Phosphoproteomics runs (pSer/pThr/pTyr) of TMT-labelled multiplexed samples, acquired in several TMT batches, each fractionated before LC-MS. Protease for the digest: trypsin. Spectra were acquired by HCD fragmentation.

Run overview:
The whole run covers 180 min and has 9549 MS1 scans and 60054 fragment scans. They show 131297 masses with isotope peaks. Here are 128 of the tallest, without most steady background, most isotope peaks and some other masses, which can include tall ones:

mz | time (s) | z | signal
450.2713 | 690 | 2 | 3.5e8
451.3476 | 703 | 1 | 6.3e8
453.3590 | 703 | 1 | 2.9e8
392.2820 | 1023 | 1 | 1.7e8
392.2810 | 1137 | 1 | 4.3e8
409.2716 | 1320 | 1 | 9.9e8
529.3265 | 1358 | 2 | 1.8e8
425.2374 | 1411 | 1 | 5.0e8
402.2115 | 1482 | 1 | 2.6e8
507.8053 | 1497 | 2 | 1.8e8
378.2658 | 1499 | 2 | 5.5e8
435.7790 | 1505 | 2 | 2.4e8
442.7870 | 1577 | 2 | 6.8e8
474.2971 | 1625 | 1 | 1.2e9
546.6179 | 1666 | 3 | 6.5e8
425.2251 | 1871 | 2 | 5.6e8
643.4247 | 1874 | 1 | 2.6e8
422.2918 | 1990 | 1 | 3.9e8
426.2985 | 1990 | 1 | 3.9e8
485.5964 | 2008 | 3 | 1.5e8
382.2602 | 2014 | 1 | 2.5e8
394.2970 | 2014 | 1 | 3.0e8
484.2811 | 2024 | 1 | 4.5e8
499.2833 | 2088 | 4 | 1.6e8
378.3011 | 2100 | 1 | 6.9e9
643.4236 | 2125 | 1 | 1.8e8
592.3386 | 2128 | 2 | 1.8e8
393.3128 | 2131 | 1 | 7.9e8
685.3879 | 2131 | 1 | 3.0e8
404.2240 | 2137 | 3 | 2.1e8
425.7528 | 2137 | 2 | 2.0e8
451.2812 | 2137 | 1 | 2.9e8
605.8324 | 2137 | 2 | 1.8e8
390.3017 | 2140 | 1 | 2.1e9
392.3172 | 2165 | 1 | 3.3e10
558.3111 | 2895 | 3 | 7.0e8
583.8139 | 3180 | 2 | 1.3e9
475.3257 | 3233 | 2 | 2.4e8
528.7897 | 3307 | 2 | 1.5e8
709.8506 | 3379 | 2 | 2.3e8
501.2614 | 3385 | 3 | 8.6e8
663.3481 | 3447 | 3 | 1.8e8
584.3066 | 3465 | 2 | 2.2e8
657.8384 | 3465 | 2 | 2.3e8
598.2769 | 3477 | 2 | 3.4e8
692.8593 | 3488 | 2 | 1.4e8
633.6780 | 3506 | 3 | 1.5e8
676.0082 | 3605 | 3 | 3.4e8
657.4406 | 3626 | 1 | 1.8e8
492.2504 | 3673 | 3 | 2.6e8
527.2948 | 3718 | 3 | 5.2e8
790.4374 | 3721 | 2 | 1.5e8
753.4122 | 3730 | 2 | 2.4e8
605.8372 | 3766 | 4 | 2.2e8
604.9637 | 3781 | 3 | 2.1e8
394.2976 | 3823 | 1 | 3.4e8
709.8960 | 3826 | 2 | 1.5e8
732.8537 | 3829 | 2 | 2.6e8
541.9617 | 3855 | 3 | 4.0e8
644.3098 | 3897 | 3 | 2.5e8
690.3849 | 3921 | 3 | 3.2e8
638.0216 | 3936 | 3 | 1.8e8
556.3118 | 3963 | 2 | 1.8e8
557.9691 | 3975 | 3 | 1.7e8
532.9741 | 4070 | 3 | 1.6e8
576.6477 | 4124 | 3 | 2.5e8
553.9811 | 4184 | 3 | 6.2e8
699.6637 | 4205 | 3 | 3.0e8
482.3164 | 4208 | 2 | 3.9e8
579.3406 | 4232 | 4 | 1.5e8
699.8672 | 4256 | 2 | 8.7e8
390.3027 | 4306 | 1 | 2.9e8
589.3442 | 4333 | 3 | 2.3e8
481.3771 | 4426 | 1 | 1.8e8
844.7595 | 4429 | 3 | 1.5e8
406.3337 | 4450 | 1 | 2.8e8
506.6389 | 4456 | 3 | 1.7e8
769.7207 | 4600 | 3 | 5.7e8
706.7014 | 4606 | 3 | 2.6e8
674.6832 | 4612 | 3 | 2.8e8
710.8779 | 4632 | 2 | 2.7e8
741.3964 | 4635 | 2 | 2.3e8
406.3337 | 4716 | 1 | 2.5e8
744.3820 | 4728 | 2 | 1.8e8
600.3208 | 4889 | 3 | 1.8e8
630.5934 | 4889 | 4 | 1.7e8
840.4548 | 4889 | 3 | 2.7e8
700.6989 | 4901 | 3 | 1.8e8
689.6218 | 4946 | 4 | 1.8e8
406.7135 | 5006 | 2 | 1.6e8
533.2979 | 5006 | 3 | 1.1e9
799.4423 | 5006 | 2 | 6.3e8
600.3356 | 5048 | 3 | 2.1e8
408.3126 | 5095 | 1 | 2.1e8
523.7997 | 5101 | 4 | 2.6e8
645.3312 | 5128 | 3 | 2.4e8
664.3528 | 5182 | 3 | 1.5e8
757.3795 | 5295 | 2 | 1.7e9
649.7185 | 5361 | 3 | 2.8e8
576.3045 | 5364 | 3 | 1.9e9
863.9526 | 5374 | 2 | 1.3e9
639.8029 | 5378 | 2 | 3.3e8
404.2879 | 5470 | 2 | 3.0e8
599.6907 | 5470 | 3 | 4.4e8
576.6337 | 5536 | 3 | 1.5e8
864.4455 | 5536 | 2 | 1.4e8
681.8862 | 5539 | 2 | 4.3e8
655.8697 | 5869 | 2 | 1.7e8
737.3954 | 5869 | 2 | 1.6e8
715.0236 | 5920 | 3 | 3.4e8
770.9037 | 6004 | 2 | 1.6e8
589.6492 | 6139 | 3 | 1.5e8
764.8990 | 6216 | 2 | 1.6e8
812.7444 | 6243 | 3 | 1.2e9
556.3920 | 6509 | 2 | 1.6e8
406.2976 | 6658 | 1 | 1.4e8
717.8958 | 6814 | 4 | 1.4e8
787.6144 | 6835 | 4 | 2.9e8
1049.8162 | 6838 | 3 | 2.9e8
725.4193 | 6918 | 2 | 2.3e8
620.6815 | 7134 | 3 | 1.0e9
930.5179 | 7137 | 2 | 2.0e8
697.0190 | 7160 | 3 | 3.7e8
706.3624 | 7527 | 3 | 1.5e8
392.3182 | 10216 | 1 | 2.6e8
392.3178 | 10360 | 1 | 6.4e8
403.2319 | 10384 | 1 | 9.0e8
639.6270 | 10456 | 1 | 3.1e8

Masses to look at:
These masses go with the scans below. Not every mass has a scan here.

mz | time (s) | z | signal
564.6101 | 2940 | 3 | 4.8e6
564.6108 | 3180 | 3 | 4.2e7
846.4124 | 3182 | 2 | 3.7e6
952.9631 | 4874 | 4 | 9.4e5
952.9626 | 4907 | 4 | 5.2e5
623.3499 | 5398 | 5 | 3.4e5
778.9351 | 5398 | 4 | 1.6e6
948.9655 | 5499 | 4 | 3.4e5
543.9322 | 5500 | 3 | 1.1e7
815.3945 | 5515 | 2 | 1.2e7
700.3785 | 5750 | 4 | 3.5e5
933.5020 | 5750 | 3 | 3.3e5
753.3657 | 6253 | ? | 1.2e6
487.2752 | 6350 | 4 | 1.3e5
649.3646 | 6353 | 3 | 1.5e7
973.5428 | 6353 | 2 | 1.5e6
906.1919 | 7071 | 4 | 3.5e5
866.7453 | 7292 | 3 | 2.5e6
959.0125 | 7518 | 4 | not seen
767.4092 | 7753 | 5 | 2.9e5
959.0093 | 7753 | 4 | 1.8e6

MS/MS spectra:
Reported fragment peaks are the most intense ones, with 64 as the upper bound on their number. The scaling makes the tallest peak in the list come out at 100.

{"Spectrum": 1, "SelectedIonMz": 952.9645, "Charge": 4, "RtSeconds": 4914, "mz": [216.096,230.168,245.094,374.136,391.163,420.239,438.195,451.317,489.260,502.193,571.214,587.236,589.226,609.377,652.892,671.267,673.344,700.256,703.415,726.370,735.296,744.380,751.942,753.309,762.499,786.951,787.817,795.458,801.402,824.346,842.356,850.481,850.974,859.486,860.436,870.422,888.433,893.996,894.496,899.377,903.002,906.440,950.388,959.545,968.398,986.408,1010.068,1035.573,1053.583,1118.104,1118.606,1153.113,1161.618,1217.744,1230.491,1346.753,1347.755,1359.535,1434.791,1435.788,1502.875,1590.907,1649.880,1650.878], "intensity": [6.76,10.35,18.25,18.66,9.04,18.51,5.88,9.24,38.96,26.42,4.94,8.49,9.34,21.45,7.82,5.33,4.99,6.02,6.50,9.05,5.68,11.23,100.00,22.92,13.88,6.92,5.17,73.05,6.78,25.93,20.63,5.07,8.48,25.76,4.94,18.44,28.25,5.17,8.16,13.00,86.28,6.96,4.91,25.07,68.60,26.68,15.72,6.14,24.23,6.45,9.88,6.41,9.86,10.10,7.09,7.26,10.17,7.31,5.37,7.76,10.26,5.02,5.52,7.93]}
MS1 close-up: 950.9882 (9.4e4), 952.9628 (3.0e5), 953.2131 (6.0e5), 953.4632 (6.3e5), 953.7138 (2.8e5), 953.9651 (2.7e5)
Proposed peptide: [+304.2071]-DS[+79.9663]PSAGSPM[+15.9949]EQSESTLSQSPTSPTTRPTLK[+304.2071] (prob. 0.99)
Fragment matches: {"int(QS)": 216.10, "int(PM[+15.9949])": 245.09, "int(PM[+15.9949]E)": 374.14, "b1+": 420.24, "y1+": 451.32, "b2-H3PO4+": 489.26, "int(PM[+15.9949]EQ)": 502.19, "b2+": 587.24, "int(PM[+15.9949]EQS)": 589.23, "y8++": 609.38, "y9++": 652.89, "b4-H3PO4+": 673.34, "y10++": 703.42, "b5-H3PO4+": 744.38, "y11++": 751.94, "b4-H2O+": 753.31, "y4+": 762.50, "y12-NH3++": 786.95, "y12++": 795.46, "b6-H3PO4+": 801.40, "b5-H2O+": 824.35, "b5+": 842.36, "y13-H2O++": 850.48, "y13-NH3++": 850.97, "y13++": 859.49, "b7-H3PO4+": 888.43, "y14-H2O++": 894.00, "y14-NH3++": 894.50, "b6+": 899.38, "y14++": 903.00, "y15++": 959.55, "b7-H2O+": 968.40, "b7+": 986.41, "y16++": 1010.07, "y17++": 1053.58, "y18++": 1118.10, "y18++ M+1": 1118.61, "y19-NH3++": 1153.11, "y19++": 1161.62, "y8+": 1217.74, "b9+": 1230.49, "b10+": 1359.54, "y11+": 1502.88}

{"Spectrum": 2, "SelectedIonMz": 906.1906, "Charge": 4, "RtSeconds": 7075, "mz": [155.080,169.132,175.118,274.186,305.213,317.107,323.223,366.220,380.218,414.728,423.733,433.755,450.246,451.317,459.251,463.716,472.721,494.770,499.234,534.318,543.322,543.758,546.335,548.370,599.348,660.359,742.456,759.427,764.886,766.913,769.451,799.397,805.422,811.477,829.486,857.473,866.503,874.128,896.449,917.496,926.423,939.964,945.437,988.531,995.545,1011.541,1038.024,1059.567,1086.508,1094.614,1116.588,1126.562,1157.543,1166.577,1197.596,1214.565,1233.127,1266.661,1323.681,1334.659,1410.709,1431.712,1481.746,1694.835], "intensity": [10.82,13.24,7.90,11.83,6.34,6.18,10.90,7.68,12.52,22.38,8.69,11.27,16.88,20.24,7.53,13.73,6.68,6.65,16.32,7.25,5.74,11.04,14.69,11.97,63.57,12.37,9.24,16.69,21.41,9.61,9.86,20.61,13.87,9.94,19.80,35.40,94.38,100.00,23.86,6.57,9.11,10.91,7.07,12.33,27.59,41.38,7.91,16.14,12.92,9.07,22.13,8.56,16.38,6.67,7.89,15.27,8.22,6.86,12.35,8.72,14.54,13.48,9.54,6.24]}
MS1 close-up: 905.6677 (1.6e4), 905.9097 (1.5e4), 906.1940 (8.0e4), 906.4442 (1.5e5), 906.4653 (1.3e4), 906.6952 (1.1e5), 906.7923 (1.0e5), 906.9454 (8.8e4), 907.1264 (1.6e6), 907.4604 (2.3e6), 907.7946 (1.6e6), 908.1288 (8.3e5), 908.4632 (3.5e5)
Proposed peptide: [+304.2071]-TQGS[+79.9663]VSAAAGPVGGGGGAM[+15.9949]GGLASGGDVEPGLPVEVR (prob. 0.95)
Fragment matches: {"int(GP)": 155.08, "y1+": 175.12, "y2+": 274.19, "cleaved tag": 305.21, "int(SGGD)": 317.11, "y8++": 433.76, "b2+": 534.32, "y5+": 599.35, "b4-H3PO4+": 660.36, "b5-H3PO4+": 759.43, "y7+": 769.45, "y8+": 866.50, "b7-H3PO4+": 917.50, "b6-H2O+": 926.42, "b8-H3PO4+": 988.53, "y9+": 995.55, "b9-H3PO4+": 1059.57, "b8+": 1086.51, "y10+": 1094.61, "b10-H3PO4+": 1116.59, "b9+": 1157.54, "b10+": 1214.57, "y12+": 1266.66, "y13+": 1323.68, "y15+": 1481.75}

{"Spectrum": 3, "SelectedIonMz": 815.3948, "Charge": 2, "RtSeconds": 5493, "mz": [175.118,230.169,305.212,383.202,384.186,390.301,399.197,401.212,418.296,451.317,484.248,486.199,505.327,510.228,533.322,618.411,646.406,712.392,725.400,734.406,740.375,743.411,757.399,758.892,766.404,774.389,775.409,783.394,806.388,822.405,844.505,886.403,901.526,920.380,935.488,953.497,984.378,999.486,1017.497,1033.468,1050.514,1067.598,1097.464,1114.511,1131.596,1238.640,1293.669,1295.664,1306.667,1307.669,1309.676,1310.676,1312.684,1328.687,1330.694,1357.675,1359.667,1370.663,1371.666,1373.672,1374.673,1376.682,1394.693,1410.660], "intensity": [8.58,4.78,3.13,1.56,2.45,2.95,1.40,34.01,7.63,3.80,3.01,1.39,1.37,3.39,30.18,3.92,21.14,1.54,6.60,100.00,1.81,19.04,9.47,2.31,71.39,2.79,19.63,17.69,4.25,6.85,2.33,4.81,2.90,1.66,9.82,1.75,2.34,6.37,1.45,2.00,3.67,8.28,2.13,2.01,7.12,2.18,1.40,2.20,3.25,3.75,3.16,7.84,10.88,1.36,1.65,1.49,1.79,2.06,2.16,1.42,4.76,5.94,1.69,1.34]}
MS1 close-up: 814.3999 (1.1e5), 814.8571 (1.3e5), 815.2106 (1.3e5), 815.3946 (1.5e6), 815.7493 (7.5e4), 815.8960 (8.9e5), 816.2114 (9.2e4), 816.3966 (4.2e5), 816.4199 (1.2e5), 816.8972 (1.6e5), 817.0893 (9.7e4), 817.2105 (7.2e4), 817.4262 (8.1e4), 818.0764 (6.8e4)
Proposed peptide: [+304.2071]-LDIPTGM[+15.9949]T[+79.9663]PER (prob. 0.99)
Fragment matches: {"y1+": 175.12, "cleaved tag": 305.21, "y3-H2O+": 383.20, "y3-NH3+": 384.19, "a1+": 390.30, "y3+": 401.21, "b1+": 418.30, "y4-H3PO4+": 484.25, "a2+": 505.33, "b2+": 533.32, "a3+": 618.41, "b3+": 646.41, "precursor-H3PO4++": 766.40, "precursor-CH4SO++": 783.39, "precursor-H2O++": 806.39, "b5+": 844.51, "y8-H3PO4+": 886.40, "b6+": 901.53, "y8-CH4SO+": 920.38, "y8+": 984.38, "y9-H3PO4+": 999.49, "y9-CH4SO+": 1033.47, "y9+": 1097.46, "y10-H3PO4+": 1114.51, "b8-H3PO4+": 1131.60}

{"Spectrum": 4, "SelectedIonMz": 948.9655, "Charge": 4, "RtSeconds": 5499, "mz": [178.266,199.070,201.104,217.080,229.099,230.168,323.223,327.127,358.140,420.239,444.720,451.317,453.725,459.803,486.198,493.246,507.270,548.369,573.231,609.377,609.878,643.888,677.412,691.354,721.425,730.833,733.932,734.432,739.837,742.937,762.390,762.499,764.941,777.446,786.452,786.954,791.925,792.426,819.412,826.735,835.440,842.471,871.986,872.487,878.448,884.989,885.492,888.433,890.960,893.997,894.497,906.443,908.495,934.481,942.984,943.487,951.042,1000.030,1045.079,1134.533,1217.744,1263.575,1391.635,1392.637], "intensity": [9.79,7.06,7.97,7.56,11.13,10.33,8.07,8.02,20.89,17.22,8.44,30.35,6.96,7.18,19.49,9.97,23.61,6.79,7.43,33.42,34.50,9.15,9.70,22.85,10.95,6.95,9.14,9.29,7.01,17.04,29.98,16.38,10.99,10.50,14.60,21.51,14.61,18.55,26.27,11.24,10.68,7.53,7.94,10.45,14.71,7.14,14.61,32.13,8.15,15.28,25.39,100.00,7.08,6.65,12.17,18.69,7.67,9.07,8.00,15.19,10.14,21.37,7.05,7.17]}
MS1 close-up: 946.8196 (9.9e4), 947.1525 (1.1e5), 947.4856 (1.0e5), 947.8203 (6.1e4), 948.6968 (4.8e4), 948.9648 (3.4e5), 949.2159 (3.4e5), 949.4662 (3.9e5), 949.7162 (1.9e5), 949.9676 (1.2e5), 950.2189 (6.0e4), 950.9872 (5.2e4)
Relative to scan 1, this peptide measures about 16.00 Da lighter. Shared peaks include that scan's b1+, y1+, y4+, y8+ and y8++.
Proposed peptide: [+304.2071]-DSPSAGSPMEQSESTLSQSPTS[+79.9663]PTTRPTLK[+304.2071] (prob. 0.98)
Fragment matches: {"int(SE-H2O)": 199.07, "int(PM-CO)": 201.10, "int(SE)": 217.08, "int(PM)": 229.10, "int(PME)": 358.14, "b1+": 420.24, "y1+": 451.32, "y5++": 459.80, "int(PMEQ)": 486.20, "b2+": 507.27, "int(PMEQS)": 573.23, "y8++": 609.38, "y8++ M+1": 609.88, "y9-H3PO4++": 643.89, "b4+": 691.35, "y11-H3PO4++": 742.94, "b5+": 762.39, "y4+": 762.50, "y12-H3PO4++": 786.45, "y12-H3PO4++ M+1": 786.95, "y11++": 791.93, "y11++ M+1": 792.43, "b6+": 819.41, "y12++": 835.44, "a7+": 878.45, "b7-H2O+": 888.43, "y13-NH3++": 890.96, "y14-H3PO4++": 894.00, "y14-H3PO4++ M+1": 894.50, "b7+": 906.44, "y14++": 942.98, "y14++ M+1": 943.49, "b9+": 1134.53, "y8+": 1217.74, "b10+": 1263.58, "b11+": 1391.64, "b11+ M+1": 1392.64}

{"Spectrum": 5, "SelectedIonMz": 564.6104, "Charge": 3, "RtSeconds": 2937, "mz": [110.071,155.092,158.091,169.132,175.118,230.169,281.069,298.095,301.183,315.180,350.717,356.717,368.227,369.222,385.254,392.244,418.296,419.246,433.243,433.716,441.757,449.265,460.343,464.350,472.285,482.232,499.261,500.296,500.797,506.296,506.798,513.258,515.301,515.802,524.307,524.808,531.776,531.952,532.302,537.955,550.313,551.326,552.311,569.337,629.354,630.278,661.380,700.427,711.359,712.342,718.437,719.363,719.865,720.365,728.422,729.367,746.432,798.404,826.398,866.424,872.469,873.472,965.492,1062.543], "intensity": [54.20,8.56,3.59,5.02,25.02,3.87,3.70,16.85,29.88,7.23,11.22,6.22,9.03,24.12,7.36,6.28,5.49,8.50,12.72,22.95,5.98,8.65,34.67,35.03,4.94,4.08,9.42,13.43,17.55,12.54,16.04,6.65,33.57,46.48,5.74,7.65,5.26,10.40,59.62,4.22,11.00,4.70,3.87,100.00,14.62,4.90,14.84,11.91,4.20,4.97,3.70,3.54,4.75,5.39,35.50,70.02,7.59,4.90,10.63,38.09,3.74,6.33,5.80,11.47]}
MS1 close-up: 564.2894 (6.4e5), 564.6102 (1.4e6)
Proposed peptide: [+304.2071]-SGT[+79.9663]PVHC[+57.0215]PSPIR (prob. 0.99)
Fragment matches: {"immonium H": 110.07, "y1-NH3+": 158.09, "y1+": 175.12, "int(HC[+57.0215])": 298.10, "y3-NH3+": 368.23, "y3+": 385.25, "b1+": 392.24, "b6-H3PO4++": 433.24, "y7++": 433.72, "b2+": 449.27, "y4+": 472.29, "b6++": 482.23, "b7-H3PO4++": 513.26, "y9++": 531.78, "precursor-H3PO4+++": 531.95, "b3-H3PO4+": 532.30, "y5-H2O+": 551.33, "y5-NH3+": 552.31, "y5+": 569.34, "b4-H3PO4+": 629.35, "b3+": 630.28, "y6-H2O+": 711.36, "y6-NH3+": 712.34, "b5-H3PO4+": 728.42, "y6+": 729.37, "a5+": 798.40, "b5+": 826.40, "y7+": 866.42, "y8+": 965.49, "y9+": 1062.54}

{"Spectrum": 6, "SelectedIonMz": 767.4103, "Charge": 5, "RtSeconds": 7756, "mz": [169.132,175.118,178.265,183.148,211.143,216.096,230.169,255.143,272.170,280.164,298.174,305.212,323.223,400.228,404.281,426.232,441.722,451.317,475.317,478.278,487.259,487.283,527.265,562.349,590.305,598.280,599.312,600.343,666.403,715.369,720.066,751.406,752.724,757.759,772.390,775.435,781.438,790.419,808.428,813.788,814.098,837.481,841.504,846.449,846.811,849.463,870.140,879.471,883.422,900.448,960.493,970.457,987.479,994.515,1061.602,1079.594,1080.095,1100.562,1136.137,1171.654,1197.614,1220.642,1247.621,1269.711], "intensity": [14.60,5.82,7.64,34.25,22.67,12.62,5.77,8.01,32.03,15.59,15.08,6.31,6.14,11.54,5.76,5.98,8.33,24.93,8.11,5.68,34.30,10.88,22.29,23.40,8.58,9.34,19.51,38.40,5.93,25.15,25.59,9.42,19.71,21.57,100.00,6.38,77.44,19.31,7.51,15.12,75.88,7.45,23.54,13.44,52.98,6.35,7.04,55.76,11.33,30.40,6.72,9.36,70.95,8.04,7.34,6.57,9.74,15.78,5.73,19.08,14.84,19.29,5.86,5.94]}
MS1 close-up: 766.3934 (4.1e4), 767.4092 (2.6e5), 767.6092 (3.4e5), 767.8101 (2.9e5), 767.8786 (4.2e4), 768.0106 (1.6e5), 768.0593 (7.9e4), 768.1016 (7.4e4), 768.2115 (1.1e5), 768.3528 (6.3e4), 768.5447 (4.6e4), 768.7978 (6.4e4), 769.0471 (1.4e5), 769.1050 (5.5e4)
Proposed peptide: [+304.2071]-VASPLS[+79.9663]PTSLTHTSRPPAALAPVPLSQGDLSQPR (prob. 0.90)
Fragment matches: {"y1+": 175.12, "int(PL-CO)": 183.15, "int(PL)": 211.14, "int(SQ)": 216.10, "y2-NH3+": 255.14, "y2+": 272.17, "int(SPL-H2O)": 280.16, "int(SPL)": 298.17, "cleaved tag": 305.21, "y3+": 400.23, "b1+": 404.28, "int(PLSQ)": 426.23, "y8-H2O++": 441.72, "b2+": 475.32, "y4+": 487.26, "b3+": 562.35, "y11-H2O++": 590.31, "int(PLSQGD)": 598.28, "y11++": 599.31, "y5+": 600.34, "y6+": 715.37, "b19+++": 752.72, "y7+": 772.39, "b20+++": 790.42, "b21+++": 814.10, "b6-H3PO4+": 841.50, "b22+++": 846.45, "b23+++": 879.47, "y8-NH3+": 883.42, "y8+": 900.45, "b15++": 960.49, "y9-NH3+": 970.46, "y9+": 987.48, "b19-H3PO4++": 1079.59, "b19-H3PO4++ M+1": 1080.10, "y10+": 1100.56, "b20-H3PO4++": 1136.14, "b21-H3PO4++": 1171.65, "y11+": 1197.61, "b21++": 1220.64, "b23-H3PO4++": 1269.71}

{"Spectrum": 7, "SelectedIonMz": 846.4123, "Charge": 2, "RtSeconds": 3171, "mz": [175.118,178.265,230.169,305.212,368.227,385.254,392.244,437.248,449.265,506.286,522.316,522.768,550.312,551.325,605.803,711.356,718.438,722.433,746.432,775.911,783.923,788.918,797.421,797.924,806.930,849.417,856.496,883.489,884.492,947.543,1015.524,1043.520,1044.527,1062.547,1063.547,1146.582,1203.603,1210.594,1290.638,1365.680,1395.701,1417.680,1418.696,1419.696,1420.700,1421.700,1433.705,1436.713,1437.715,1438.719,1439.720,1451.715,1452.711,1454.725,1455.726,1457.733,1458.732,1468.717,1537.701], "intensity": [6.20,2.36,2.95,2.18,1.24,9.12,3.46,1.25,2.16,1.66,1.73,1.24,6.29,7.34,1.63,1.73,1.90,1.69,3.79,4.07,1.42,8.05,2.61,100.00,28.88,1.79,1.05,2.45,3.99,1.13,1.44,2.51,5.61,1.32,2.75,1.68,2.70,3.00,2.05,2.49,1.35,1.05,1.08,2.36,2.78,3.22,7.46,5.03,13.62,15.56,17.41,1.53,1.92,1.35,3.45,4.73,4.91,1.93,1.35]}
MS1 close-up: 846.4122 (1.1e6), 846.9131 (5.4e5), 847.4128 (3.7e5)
Same neutral mass as scan 5, at another charge, but 4 min later. A modification may sit on another residue here, which would move the fragments between the two sites. Shared peaks include that scan's b1+, b2+, y1+ and y3+.
Proposed peptide: [+304.2071]-SGTPVHC[+57.0215]PS[+79.9663]PIR (prob. 0.99)
Fragment matches: {"y1+": 175.12, "cleaved tag": 305.21, "y3-NH3+": 368.23, "y3+": 385.25, "b1+": 392.24, "b2+": 449.27, "a3+": 522.32, "y9-H3PO4++": 522.77, "b3+": 550.31, "y5-H3PO4+": 551.33, "y6-H3PO4+": 711.36, "a5+": 718.44, "b5+": 746.43, "precursor-H3PO4++": 797.42, "b6+": 883.49, "a7+": 1015.52, "b7+": 1043.52, "y9-H3PO4+": 1044.53}

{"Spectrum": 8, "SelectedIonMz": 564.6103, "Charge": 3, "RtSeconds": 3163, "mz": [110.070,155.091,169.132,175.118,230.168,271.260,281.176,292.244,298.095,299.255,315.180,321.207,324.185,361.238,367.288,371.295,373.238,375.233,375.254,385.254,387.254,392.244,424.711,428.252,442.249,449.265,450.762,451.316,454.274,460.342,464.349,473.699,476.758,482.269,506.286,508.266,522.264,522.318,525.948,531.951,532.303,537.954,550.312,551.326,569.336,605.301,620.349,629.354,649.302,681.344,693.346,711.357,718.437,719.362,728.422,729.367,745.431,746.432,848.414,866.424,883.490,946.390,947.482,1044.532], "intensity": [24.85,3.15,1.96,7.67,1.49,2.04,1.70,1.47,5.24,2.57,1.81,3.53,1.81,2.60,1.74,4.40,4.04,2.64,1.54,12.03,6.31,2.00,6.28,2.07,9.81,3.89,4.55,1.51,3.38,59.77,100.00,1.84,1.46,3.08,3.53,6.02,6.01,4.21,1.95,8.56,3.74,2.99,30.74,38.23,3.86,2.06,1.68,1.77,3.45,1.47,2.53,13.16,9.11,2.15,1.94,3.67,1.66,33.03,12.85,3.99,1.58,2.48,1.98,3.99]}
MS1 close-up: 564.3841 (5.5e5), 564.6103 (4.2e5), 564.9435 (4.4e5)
Same precursor as scan 5, but 4 min later. A modification may sit on another residue here, which would move the fragments between the two sites. Recurring here: scan 5's b1+, b2+, y1+ and y3+.
Proposed peptide: [+304.2071]-SGTPVHC[+57.0215]PS[+79.9663]PIR (prob. 0.99)
Fragment matches: {"immonium H": 110.07, "y1+": 175.12, "int(HC[+57.0215])": 298.10, "y3+": 385.25, "b1+": 392.24, "y7-H3PO4++": 424.71, "b6++": 442.25, "b2+": 449.27, "y4-H3PO4+": 454.27, "y7++": 473.70, "b7++": 522.26, "a3+": 522.32, "precursor-H3PO4+++": 531.95, "b3-H2O+": 532.30, "b3+": 550.31, "y5-H3PO4+": 551.33, "b9-H3PO4++": 605.30, "b4-H2O+": 629.35, "y5+": 649.30, "y6-H3PO4+": 711.36, "a5+": 718.44, "b5-H2O+": 728.42, "b5+": 746.43, "y7-H3PO4+": 848.41, "b6+": 883.49, "y7+": 946.39, "y8-H3PO4+": 947.48, "y9-H3PO4+": 1044.53}

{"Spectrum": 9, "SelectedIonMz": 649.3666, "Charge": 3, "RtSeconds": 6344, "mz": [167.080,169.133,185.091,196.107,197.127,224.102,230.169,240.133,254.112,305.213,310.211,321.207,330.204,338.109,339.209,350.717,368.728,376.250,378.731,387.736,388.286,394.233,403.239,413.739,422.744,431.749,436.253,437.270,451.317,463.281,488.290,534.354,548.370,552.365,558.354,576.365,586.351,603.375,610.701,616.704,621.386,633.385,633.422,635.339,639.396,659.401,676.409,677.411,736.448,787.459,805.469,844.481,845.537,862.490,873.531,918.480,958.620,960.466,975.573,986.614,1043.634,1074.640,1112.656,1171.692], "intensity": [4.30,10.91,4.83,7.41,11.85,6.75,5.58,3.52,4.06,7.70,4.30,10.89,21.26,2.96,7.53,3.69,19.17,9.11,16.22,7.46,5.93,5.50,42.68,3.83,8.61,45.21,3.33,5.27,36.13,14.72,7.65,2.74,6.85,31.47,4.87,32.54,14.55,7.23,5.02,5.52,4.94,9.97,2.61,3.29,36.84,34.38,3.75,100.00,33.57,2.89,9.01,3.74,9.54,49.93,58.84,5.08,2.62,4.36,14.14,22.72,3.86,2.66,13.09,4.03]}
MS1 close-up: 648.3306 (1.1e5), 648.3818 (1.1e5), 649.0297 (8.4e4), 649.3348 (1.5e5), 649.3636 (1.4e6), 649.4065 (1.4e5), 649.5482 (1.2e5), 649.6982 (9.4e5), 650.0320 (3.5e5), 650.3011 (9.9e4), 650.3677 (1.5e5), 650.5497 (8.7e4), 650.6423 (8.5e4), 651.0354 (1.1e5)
Proposed peptide: [+304.2071]-ASITPVLGS[+79.9663]PSTK[+304.2071] (prob. 0.99)
Fragment matches: {"int(PS-H2O)": 167.08, "int(PV-CO)": 169.13, "int(PS)": 185.09, "int(PV)": 197.13, "cleaved tag": 305.21, "int(PVL)": 310.21, "int(LGS[+79.9663])": 338.11, "y4++": 368.73, "b1+": 376.25, "y5-H3PO4++": 403.24, "y6-H3PO4++": 431.75, "y1+": 451.32, "b2+": 463.28, "y7-H3PO4++": 488.29, "y2-H2O+": 534.35, "a3+": 548.37, "y2+": 552.37, "b3-H2O+": 558.35, "b3+": 576.37, "y9-H3PO4++": 586.35, "precursor-H3PO4+++": 616.70, "y3-H2O+": 621.39, "y9++": 635.34, "y3+": 639.40, "b4-H2O+": 659.40, "b4+": 677.41, "y4+": 736.45, "y5-H3PO4+": 805.47, "a6+": 845.54, "y6-H3PO4+": 862.49, "b6+": 873.53, "a7+": 958.62, "y6+": 960.47, "y7-H3PO4+": 975.57, "b7+": 986.61, "b8+": 1043.63, "y8-H3PO4+": 1074.64, "b9-H3PO4+": 1112.66, "y9-H3PO4+": 1171.69}

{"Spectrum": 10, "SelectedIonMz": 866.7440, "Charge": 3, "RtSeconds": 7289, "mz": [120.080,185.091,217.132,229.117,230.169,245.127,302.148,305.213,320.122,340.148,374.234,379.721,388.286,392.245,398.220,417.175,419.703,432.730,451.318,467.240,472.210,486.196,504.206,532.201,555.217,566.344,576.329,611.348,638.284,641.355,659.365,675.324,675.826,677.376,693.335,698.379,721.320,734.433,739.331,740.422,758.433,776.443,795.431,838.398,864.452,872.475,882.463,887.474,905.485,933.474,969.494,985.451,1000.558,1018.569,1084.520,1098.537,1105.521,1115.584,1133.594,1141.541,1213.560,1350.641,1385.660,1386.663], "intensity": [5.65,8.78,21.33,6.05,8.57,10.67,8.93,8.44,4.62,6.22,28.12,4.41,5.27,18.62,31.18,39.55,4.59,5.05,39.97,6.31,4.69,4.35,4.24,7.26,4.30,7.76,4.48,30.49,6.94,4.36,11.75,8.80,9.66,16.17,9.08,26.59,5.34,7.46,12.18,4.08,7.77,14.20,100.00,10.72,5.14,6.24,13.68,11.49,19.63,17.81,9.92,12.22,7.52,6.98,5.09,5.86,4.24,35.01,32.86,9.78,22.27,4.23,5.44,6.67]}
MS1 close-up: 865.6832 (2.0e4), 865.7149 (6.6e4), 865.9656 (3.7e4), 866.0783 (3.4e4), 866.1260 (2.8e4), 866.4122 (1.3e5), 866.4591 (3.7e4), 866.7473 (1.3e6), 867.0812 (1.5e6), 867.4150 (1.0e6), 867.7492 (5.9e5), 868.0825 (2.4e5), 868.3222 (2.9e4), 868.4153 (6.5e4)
Proposed peptide: none found

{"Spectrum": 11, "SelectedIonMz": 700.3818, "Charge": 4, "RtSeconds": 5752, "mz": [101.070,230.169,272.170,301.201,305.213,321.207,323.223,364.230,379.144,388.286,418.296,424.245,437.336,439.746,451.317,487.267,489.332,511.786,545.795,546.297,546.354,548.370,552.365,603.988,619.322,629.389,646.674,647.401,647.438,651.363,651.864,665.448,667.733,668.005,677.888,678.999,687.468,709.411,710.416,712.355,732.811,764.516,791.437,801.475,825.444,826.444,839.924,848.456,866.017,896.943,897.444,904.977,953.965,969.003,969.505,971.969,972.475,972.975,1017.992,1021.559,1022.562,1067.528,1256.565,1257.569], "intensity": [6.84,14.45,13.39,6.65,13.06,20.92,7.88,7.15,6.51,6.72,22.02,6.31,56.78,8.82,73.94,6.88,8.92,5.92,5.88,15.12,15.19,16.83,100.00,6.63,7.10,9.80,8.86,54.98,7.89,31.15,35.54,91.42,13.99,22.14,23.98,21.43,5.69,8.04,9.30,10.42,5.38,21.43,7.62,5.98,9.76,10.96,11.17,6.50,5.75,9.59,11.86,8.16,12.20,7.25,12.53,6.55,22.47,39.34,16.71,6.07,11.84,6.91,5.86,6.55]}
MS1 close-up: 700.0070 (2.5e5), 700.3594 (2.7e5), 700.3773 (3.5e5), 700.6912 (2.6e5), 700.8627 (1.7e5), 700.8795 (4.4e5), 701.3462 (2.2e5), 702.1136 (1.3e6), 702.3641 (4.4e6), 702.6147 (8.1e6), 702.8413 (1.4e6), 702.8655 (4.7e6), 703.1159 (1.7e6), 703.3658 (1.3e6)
Proposed peptide: [+304.2071]-IAGTPGTGGRLS[+79.9663]PENNQVLTK[+304.2071] (prob. 0.85) / [+304.2071]-IAGTPGT[+79.9663]GGRLSPENNQVLTK[+304.2071] (prob. 0.05)
The fragments leave the site open.
Fragment matches, taking the likeliest candidate: {"immonium Q": 101.07, "cleaved tag": 305.21, "b1+": 418.30, "y1+": 451.32, "b2+": 489.33, "b3+": 546.35, "y2+": 552.37, "b4-H2O+": 629.39, "b4+": 647.40, "y3-H2O+": 647.44, "y3+": 665.45, "b12-H3PO4++": 677.89, "y4+": 764.52, "b6+": 801.48, "b14++": 839.92, "b15++": 896.94, "b15++ M+1": 897.44, "b16-H3PO4++": 904.98, "b16++": 953.97, "b17-H3PO4++": 969.00, "b17-H3PO4++ M+1": 969.51, "b17++": 1017.99, "b18++": 1067.53}

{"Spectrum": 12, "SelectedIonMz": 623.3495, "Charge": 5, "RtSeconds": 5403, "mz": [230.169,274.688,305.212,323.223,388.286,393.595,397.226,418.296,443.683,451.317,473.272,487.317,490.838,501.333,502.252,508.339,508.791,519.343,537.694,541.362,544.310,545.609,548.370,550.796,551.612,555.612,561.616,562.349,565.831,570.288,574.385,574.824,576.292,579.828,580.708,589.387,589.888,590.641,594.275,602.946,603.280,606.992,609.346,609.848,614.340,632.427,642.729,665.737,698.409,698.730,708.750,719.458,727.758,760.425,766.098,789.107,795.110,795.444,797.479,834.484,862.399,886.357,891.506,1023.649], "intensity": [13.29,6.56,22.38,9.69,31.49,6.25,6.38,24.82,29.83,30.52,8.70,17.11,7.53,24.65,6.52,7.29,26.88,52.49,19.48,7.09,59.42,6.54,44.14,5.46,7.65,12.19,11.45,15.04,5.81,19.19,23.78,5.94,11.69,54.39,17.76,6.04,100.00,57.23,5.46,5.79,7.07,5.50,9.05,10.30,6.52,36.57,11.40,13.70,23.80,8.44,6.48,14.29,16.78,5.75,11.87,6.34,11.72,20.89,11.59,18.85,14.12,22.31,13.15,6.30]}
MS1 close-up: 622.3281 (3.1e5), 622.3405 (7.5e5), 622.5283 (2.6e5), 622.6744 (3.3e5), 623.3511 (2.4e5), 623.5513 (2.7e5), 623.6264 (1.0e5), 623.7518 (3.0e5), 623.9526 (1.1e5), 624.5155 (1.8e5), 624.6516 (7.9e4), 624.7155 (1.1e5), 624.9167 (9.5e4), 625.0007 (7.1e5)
Proposed peptide: [+304.2071]-LTLSDGES[+79.9663]GEEK[+304.2071]PTK[+304.2071]PK[+304.2071] (prob. 0.95)
Fragment matches: {"y2++": 274.69, "cleaved tag": 305.21, "y5+++": 393.60, "b1+": 418.30, "y1+": 451.32, "y3++": 490.84, "b2-H2O+": 501.33, "b2+": 519.34, "y6+++": 537.69, "y4++": 541.36, "y2+": 548.37, "int(EK[+304.2071])": 562.35, "y7+++": 580.71, "y5++": 589.89, "b3+": 632.43, "y9+++": 642.73, "b4+": 719.46, "b5+": 834.48, "b6+": 891.51}

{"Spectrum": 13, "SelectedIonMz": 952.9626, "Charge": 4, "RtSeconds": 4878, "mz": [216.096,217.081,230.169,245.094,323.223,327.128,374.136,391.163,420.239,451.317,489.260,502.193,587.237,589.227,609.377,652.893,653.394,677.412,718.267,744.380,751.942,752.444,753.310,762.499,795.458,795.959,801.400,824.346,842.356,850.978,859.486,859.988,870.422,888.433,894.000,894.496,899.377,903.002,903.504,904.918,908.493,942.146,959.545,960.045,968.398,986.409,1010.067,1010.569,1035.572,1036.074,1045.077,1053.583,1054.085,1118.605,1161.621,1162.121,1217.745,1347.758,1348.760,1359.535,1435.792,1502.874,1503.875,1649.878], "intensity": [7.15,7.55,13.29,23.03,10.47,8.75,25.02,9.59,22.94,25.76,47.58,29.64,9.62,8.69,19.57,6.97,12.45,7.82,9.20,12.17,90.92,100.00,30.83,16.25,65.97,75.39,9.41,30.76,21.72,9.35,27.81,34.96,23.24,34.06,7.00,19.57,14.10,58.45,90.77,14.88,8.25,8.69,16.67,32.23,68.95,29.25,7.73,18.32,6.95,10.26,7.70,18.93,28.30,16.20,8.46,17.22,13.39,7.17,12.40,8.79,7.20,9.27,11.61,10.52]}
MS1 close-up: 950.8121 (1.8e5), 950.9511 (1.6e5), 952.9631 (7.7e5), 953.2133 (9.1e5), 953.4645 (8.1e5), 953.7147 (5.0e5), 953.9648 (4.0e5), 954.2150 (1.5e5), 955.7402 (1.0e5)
Same precursor as scan 1. Shared peaks include scan 1's y11++, y12++, y13++, y14++, y15++, y16++, y17++ and y19++.
Proposed peptide: [+304.2071]-DS[+79.9663]PSAGSPM[+15.9949]EQSESTLSQSPTSPTTRPTLK[+304.2071] (prob. 0.99)
Fragment matches: {"int(QS)": 216.10, "int(SE)": 217.08, "int(PM[+15.9949])": 245.09, "int(PM[+15.9949]E)": 374.14, "b1+": 420.24, "y1+": 451.32, "b2-H3PO4+": 489.26, "int(PM[+15.9949]EQ)": 502.19, "b2+": 587.24, "int(PM[+15.9949]EQS)": 589.23, "y8++": 609.38, "y9++": 652.89, "int(PM[+15.9949]EQSE)": 718.27, "b5-H3PO4+": 744.38, "y11++": 751.94, "y11++ M+1": 752.44, "b4-H2O+": 753.31, "y4+": 762.50, "y12++": 795.46, "y12++ M+1": 795.96, "b6-H3PO4+": 801.40, "b5-H2O+": 824.35, "b5+": 842.36, "y13-NH3++": 850.98, "y13++": 859.49, "y13++ M+1": 859.99, "b7-H3PO4+": 888.43, "y14-H2O++": 894.00, "y14-NH3++": 894.50, "b6+": 899.38, "y14++": 903.00, "y14++ M+1": 903.50, "y15++": 959.55, "y15++ M+1": 960.05, "b7-H2O+": 968.40, "b7+": 986.41, "y16++": 1010.07, "y16++ M+1": 1010.57, "y17-NH3++": 1045.08, "y17++": 1053.58, "y17++ M+1": 1054.09, "y19++": 1161.62, "y19++ M+1": 1162.12, "y8+": 1217.75, "b10+": 1359.54, "y11+": 1502.87, "y11+ M+1": 1503.88}

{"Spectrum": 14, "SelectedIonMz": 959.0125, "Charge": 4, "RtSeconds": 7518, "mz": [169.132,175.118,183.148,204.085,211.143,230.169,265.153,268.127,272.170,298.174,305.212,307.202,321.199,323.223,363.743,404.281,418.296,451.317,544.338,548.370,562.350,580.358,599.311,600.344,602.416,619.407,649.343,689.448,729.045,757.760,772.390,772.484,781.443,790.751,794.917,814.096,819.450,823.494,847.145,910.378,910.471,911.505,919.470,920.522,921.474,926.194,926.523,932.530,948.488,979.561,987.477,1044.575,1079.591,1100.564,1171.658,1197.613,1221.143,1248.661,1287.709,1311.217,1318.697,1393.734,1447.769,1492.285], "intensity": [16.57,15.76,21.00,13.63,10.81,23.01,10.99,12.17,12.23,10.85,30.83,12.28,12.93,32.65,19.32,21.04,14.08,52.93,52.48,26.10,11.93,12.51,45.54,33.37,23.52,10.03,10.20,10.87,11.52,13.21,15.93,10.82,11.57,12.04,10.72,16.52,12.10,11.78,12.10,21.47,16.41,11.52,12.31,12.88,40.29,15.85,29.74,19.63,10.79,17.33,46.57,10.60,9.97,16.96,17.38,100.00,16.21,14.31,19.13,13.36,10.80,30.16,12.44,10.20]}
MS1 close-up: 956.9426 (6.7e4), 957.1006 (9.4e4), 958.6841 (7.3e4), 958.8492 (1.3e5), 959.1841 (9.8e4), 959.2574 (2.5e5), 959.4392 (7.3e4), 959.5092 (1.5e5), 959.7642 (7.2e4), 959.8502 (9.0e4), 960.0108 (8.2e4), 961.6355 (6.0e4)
Same neutral mass as scan 6, at another charge, but 4 min earlier. Recurring here: that scan's y1+, y2+, y5+, y7+, y9+, y10+, y11+ and y11++.
Proposed peptide: [+304.2071]-VASPLS[+79.9663]PTSLTHTSRPPAALAPVPLSQGDLSQPR (prob. 0.75) / [+304.2071]-VAS[+79.9663]PLSPTSLTHTSRPPAALAPVPLSQGDLSQPR (prob. 0.10)
The fragments leave the site open.
Fragment matches, taking the likeliest candidate: {"y1+": 175.12, "int(PL-CO)": 183.15, "int(PL)": 211.14, "y2+": 272.17, "int(SPL)": 298.17, "cleaved tag": 305.21, "b1+": 404.28, "b3-H2O+": 544.34, "b3+": 562.35, "y11++": 599.31, "y5+": 600.34, "b18+++": 729.05, "y7+": 772.39, "b5+": 772.48, "b21+++": 814.10, "b15-H3PO4++": 911.51, "b6-H2O+": 921.47, "y9+": 987.48, "b19-H3PO4++": 1079.59, "y10+": 1100.56, "b21-H3PO4++": 1171.66, "y11+": 1197.61, "y24++": 1248.66, "b23++": 1318.70, "y13+": 1393.73, "y28++": 1447.77}

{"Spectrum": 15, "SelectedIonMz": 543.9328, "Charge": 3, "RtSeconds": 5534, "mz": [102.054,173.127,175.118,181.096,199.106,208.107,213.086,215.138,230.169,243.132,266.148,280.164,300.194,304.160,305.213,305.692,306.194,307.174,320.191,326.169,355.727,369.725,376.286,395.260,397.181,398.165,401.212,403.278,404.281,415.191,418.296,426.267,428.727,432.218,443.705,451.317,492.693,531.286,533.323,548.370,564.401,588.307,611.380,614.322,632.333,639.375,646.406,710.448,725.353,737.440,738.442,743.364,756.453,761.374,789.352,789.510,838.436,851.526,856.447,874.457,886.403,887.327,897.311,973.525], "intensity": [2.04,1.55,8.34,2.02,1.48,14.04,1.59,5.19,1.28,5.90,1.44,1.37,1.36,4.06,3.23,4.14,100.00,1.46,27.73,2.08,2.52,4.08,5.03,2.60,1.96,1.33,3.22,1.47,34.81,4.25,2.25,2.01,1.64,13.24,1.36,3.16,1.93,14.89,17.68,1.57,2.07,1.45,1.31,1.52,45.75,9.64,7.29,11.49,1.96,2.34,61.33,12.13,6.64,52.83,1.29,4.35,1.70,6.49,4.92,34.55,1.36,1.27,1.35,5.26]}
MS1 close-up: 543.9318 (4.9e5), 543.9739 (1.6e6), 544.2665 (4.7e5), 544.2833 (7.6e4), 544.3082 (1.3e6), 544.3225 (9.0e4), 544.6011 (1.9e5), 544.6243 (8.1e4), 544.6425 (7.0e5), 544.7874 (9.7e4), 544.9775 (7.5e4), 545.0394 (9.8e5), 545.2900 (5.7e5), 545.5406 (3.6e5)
Same neutral mass as scan 3, in a different charge state. The peaks in common include that scan's b1+, b2+, b3+, y1+ and y3+.
Proposed peptide: [+304.2071]-LDIPTGM[+15.9949]T[+79.9663]PER (prob. 0.65) / [+304.2071]-LDIPT[+79.9663]GM[+15.9949]TPER (prob. 0.15)
The fragments leave the site open.
Fragment matches, taking the likeliest candidate: {"immonium E": 102.05, "y1+": 175.12, "y2+": 304.16, "cleaved tag": 305.21, "y3+": 401.21, "b1+": 418.30, "y8-H3PO4++": 443.71, "y8++": 492.69, "b2+": 533.32, "b3+": 646.41, "y7-H3PO4+": 789.35, "y8-H3PO4+": 886.40, "y7+": 887.33}

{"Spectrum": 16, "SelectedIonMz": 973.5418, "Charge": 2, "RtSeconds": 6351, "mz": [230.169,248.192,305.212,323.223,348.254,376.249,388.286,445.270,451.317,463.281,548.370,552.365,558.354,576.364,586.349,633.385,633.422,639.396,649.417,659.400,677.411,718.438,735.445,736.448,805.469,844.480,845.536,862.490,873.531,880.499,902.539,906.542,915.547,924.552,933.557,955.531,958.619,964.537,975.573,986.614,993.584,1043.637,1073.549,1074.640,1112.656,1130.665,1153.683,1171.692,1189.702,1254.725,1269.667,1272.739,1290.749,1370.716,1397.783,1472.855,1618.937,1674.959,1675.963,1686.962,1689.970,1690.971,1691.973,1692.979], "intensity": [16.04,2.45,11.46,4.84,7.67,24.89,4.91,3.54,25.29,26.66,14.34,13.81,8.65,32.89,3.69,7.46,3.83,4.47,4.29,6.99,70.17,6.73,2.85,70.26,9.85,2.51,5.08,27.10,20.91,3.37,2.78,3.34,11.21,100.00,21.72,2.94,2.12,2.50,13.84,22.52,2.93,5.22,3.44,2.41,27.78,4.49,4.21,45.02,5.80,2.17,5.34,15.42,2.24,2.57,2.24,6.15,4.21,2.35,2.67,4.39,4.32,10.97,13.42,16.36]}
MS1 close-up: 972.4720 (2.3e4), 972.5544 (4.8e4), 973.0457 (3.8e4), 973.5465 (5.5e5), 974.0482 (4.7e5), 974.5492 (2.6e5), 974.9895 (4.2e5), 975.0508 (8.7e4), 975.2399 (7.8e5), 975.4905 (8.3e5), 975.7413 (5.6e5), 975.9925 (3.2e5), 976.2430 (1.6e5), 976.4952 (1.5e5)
The same neutral mass as scan 9, at another charge and at about the same time. The peaks in common include that scan's b4+, b6+, b7+, b8+, y1+, y2+, y3+ and y4+.
Proposed peptide: [+304.2071]-ASITPVLGS[+79.9663]PSTK[+304.2071] (prob. 0.99)
Fragment matches: {"cleaved tag": 305.21, "a1+": 348.25, "b1+": 376.25, "b2-H2O+": 445.27, "y1+": 451.32, "b2+": 463.28, "a3+": 548.37, "y2+": 552.37, "b3-H2O+": 558.35, "b3+": 576.36, "y9-H3PO4++": 586.35, "y3+": 639.40, "a4+": 649.42, "b4-H2O+": 659.40, "b4+": 677.41, "y4-H2O+": 718.44, "y4+": 736.45, "y5-H3PO4+": 805.47, "a6+": 845.54, "y6-H3PO4+": 862.49, "b6+": 873.53, "precursor-H3PO4++": 924.55, "a7+": 958.62, "precursor-H2O++": 964.54, "y7-H3PO4+": 975.57, "b7+": 986.61, "b8+": 1043.64, "y7+": 1073.55, "y8-H3PO4+": 1074.64, "b9-H3PO4+": 1112.66, "y9-H3PO4+": 1171.69, "y9+": 1269.67, "y10-H3PO4+": 1272.74, "y10+": 1370.72, "b12-H3PO4+": 1397.78, "y12-H3PO4+": 1472.86}

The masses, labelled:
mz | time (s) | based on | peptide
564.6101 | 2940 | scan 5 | [+304.2071]-SGT[+79.9663]PVHC[+57.0215]PSPIR
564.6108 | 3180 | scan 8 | [+304.2071]-SGTPVHC[+57.0215]PS[+79.9663]PIR
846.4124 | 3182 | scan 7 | [+304.2071]-SGTPVHC[+57.0215]PS[+79.9663]PIR
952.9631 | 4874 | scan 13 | [+304.2071]-DS[+79.9663]PSAGSPM[+15.9949]EQSESTLSQSPTSPTTRPTLK[+304.2071]
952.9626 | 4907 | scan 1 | [+304.2071]-DS[+79.9663]PSAGSPM[+15.9949]EQSESTLSQSPTSPTTRPTLK[+304.2071]
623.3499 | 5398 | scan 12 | [+304.2071]-LTLSDGES[+79.9663]GEEK[+304.2071]PTK[+304.2071]PK[+304.2071]
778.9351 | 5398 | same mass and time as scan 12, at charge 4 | [+304.2071]-LTLSDGES[+79.9663]GEEK[+304.2071]PTK[+304.2071]PK[+304.2071]
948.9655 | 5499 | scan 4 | [+304.2071]-DSPSAGSPMEQSESTLSQSPTS[+79.9663]PTTRPTLK[+304.2071]
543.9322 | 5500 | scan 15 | [+304.2071]-LDIPTGM[+15.9949]T[+79.9663]PER (uncertain)
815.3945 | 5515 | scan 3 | [+304.2071]-LDIPTGM[+15.9949]T[+79.9663]PER
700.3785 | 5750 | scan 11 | [+304.2071]-IAGTPGTGGRLS[+79.9663]PENNQVLTK[+304.2071] (site uncertain)
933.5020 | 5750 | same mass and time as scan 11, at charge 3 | [+304.2071]-IAGTPGTGGRLS[+79.9663]PENNQVLTK[+304.2071] (site uncertain)
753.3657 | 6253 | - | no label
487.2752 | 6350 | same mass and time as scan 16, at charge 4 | [+304.2071]-ASITPVLGS[+79.9663]PSTK[+304.2071]
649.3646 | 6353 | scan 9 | [+304.2071]-ASITPVLGS[+79.9663]PSTK[+304.2071]
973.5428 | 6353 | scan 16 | [+304.2071]-ASITPVLGS[+79.9663]PSTK[+304.2071]
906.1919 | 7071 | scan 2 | [+304.2071]-TQGS[+79.9663]VSAAAGPVGGGGGAM[+15.9949]GGLASGGDVEPGLPVEVR
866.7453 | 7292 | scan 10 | no label
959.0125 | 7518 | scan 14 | [+304.2071]-VASPLS[+79.9663]PTSLTHTSRPPAALAPVPLSQGDLSQPR (site uncertain)
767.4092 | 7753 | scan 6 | [+304.2071]-VASPLS[+79.9663]PTSLTHTSRPPAALAPVPLSQGDLSQPR
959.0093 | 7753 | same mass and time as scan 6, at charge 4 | [+304.2071]-VASPLS[+79.9663]PTSLTHTSRPPAALAPVPLSQGDLSQPR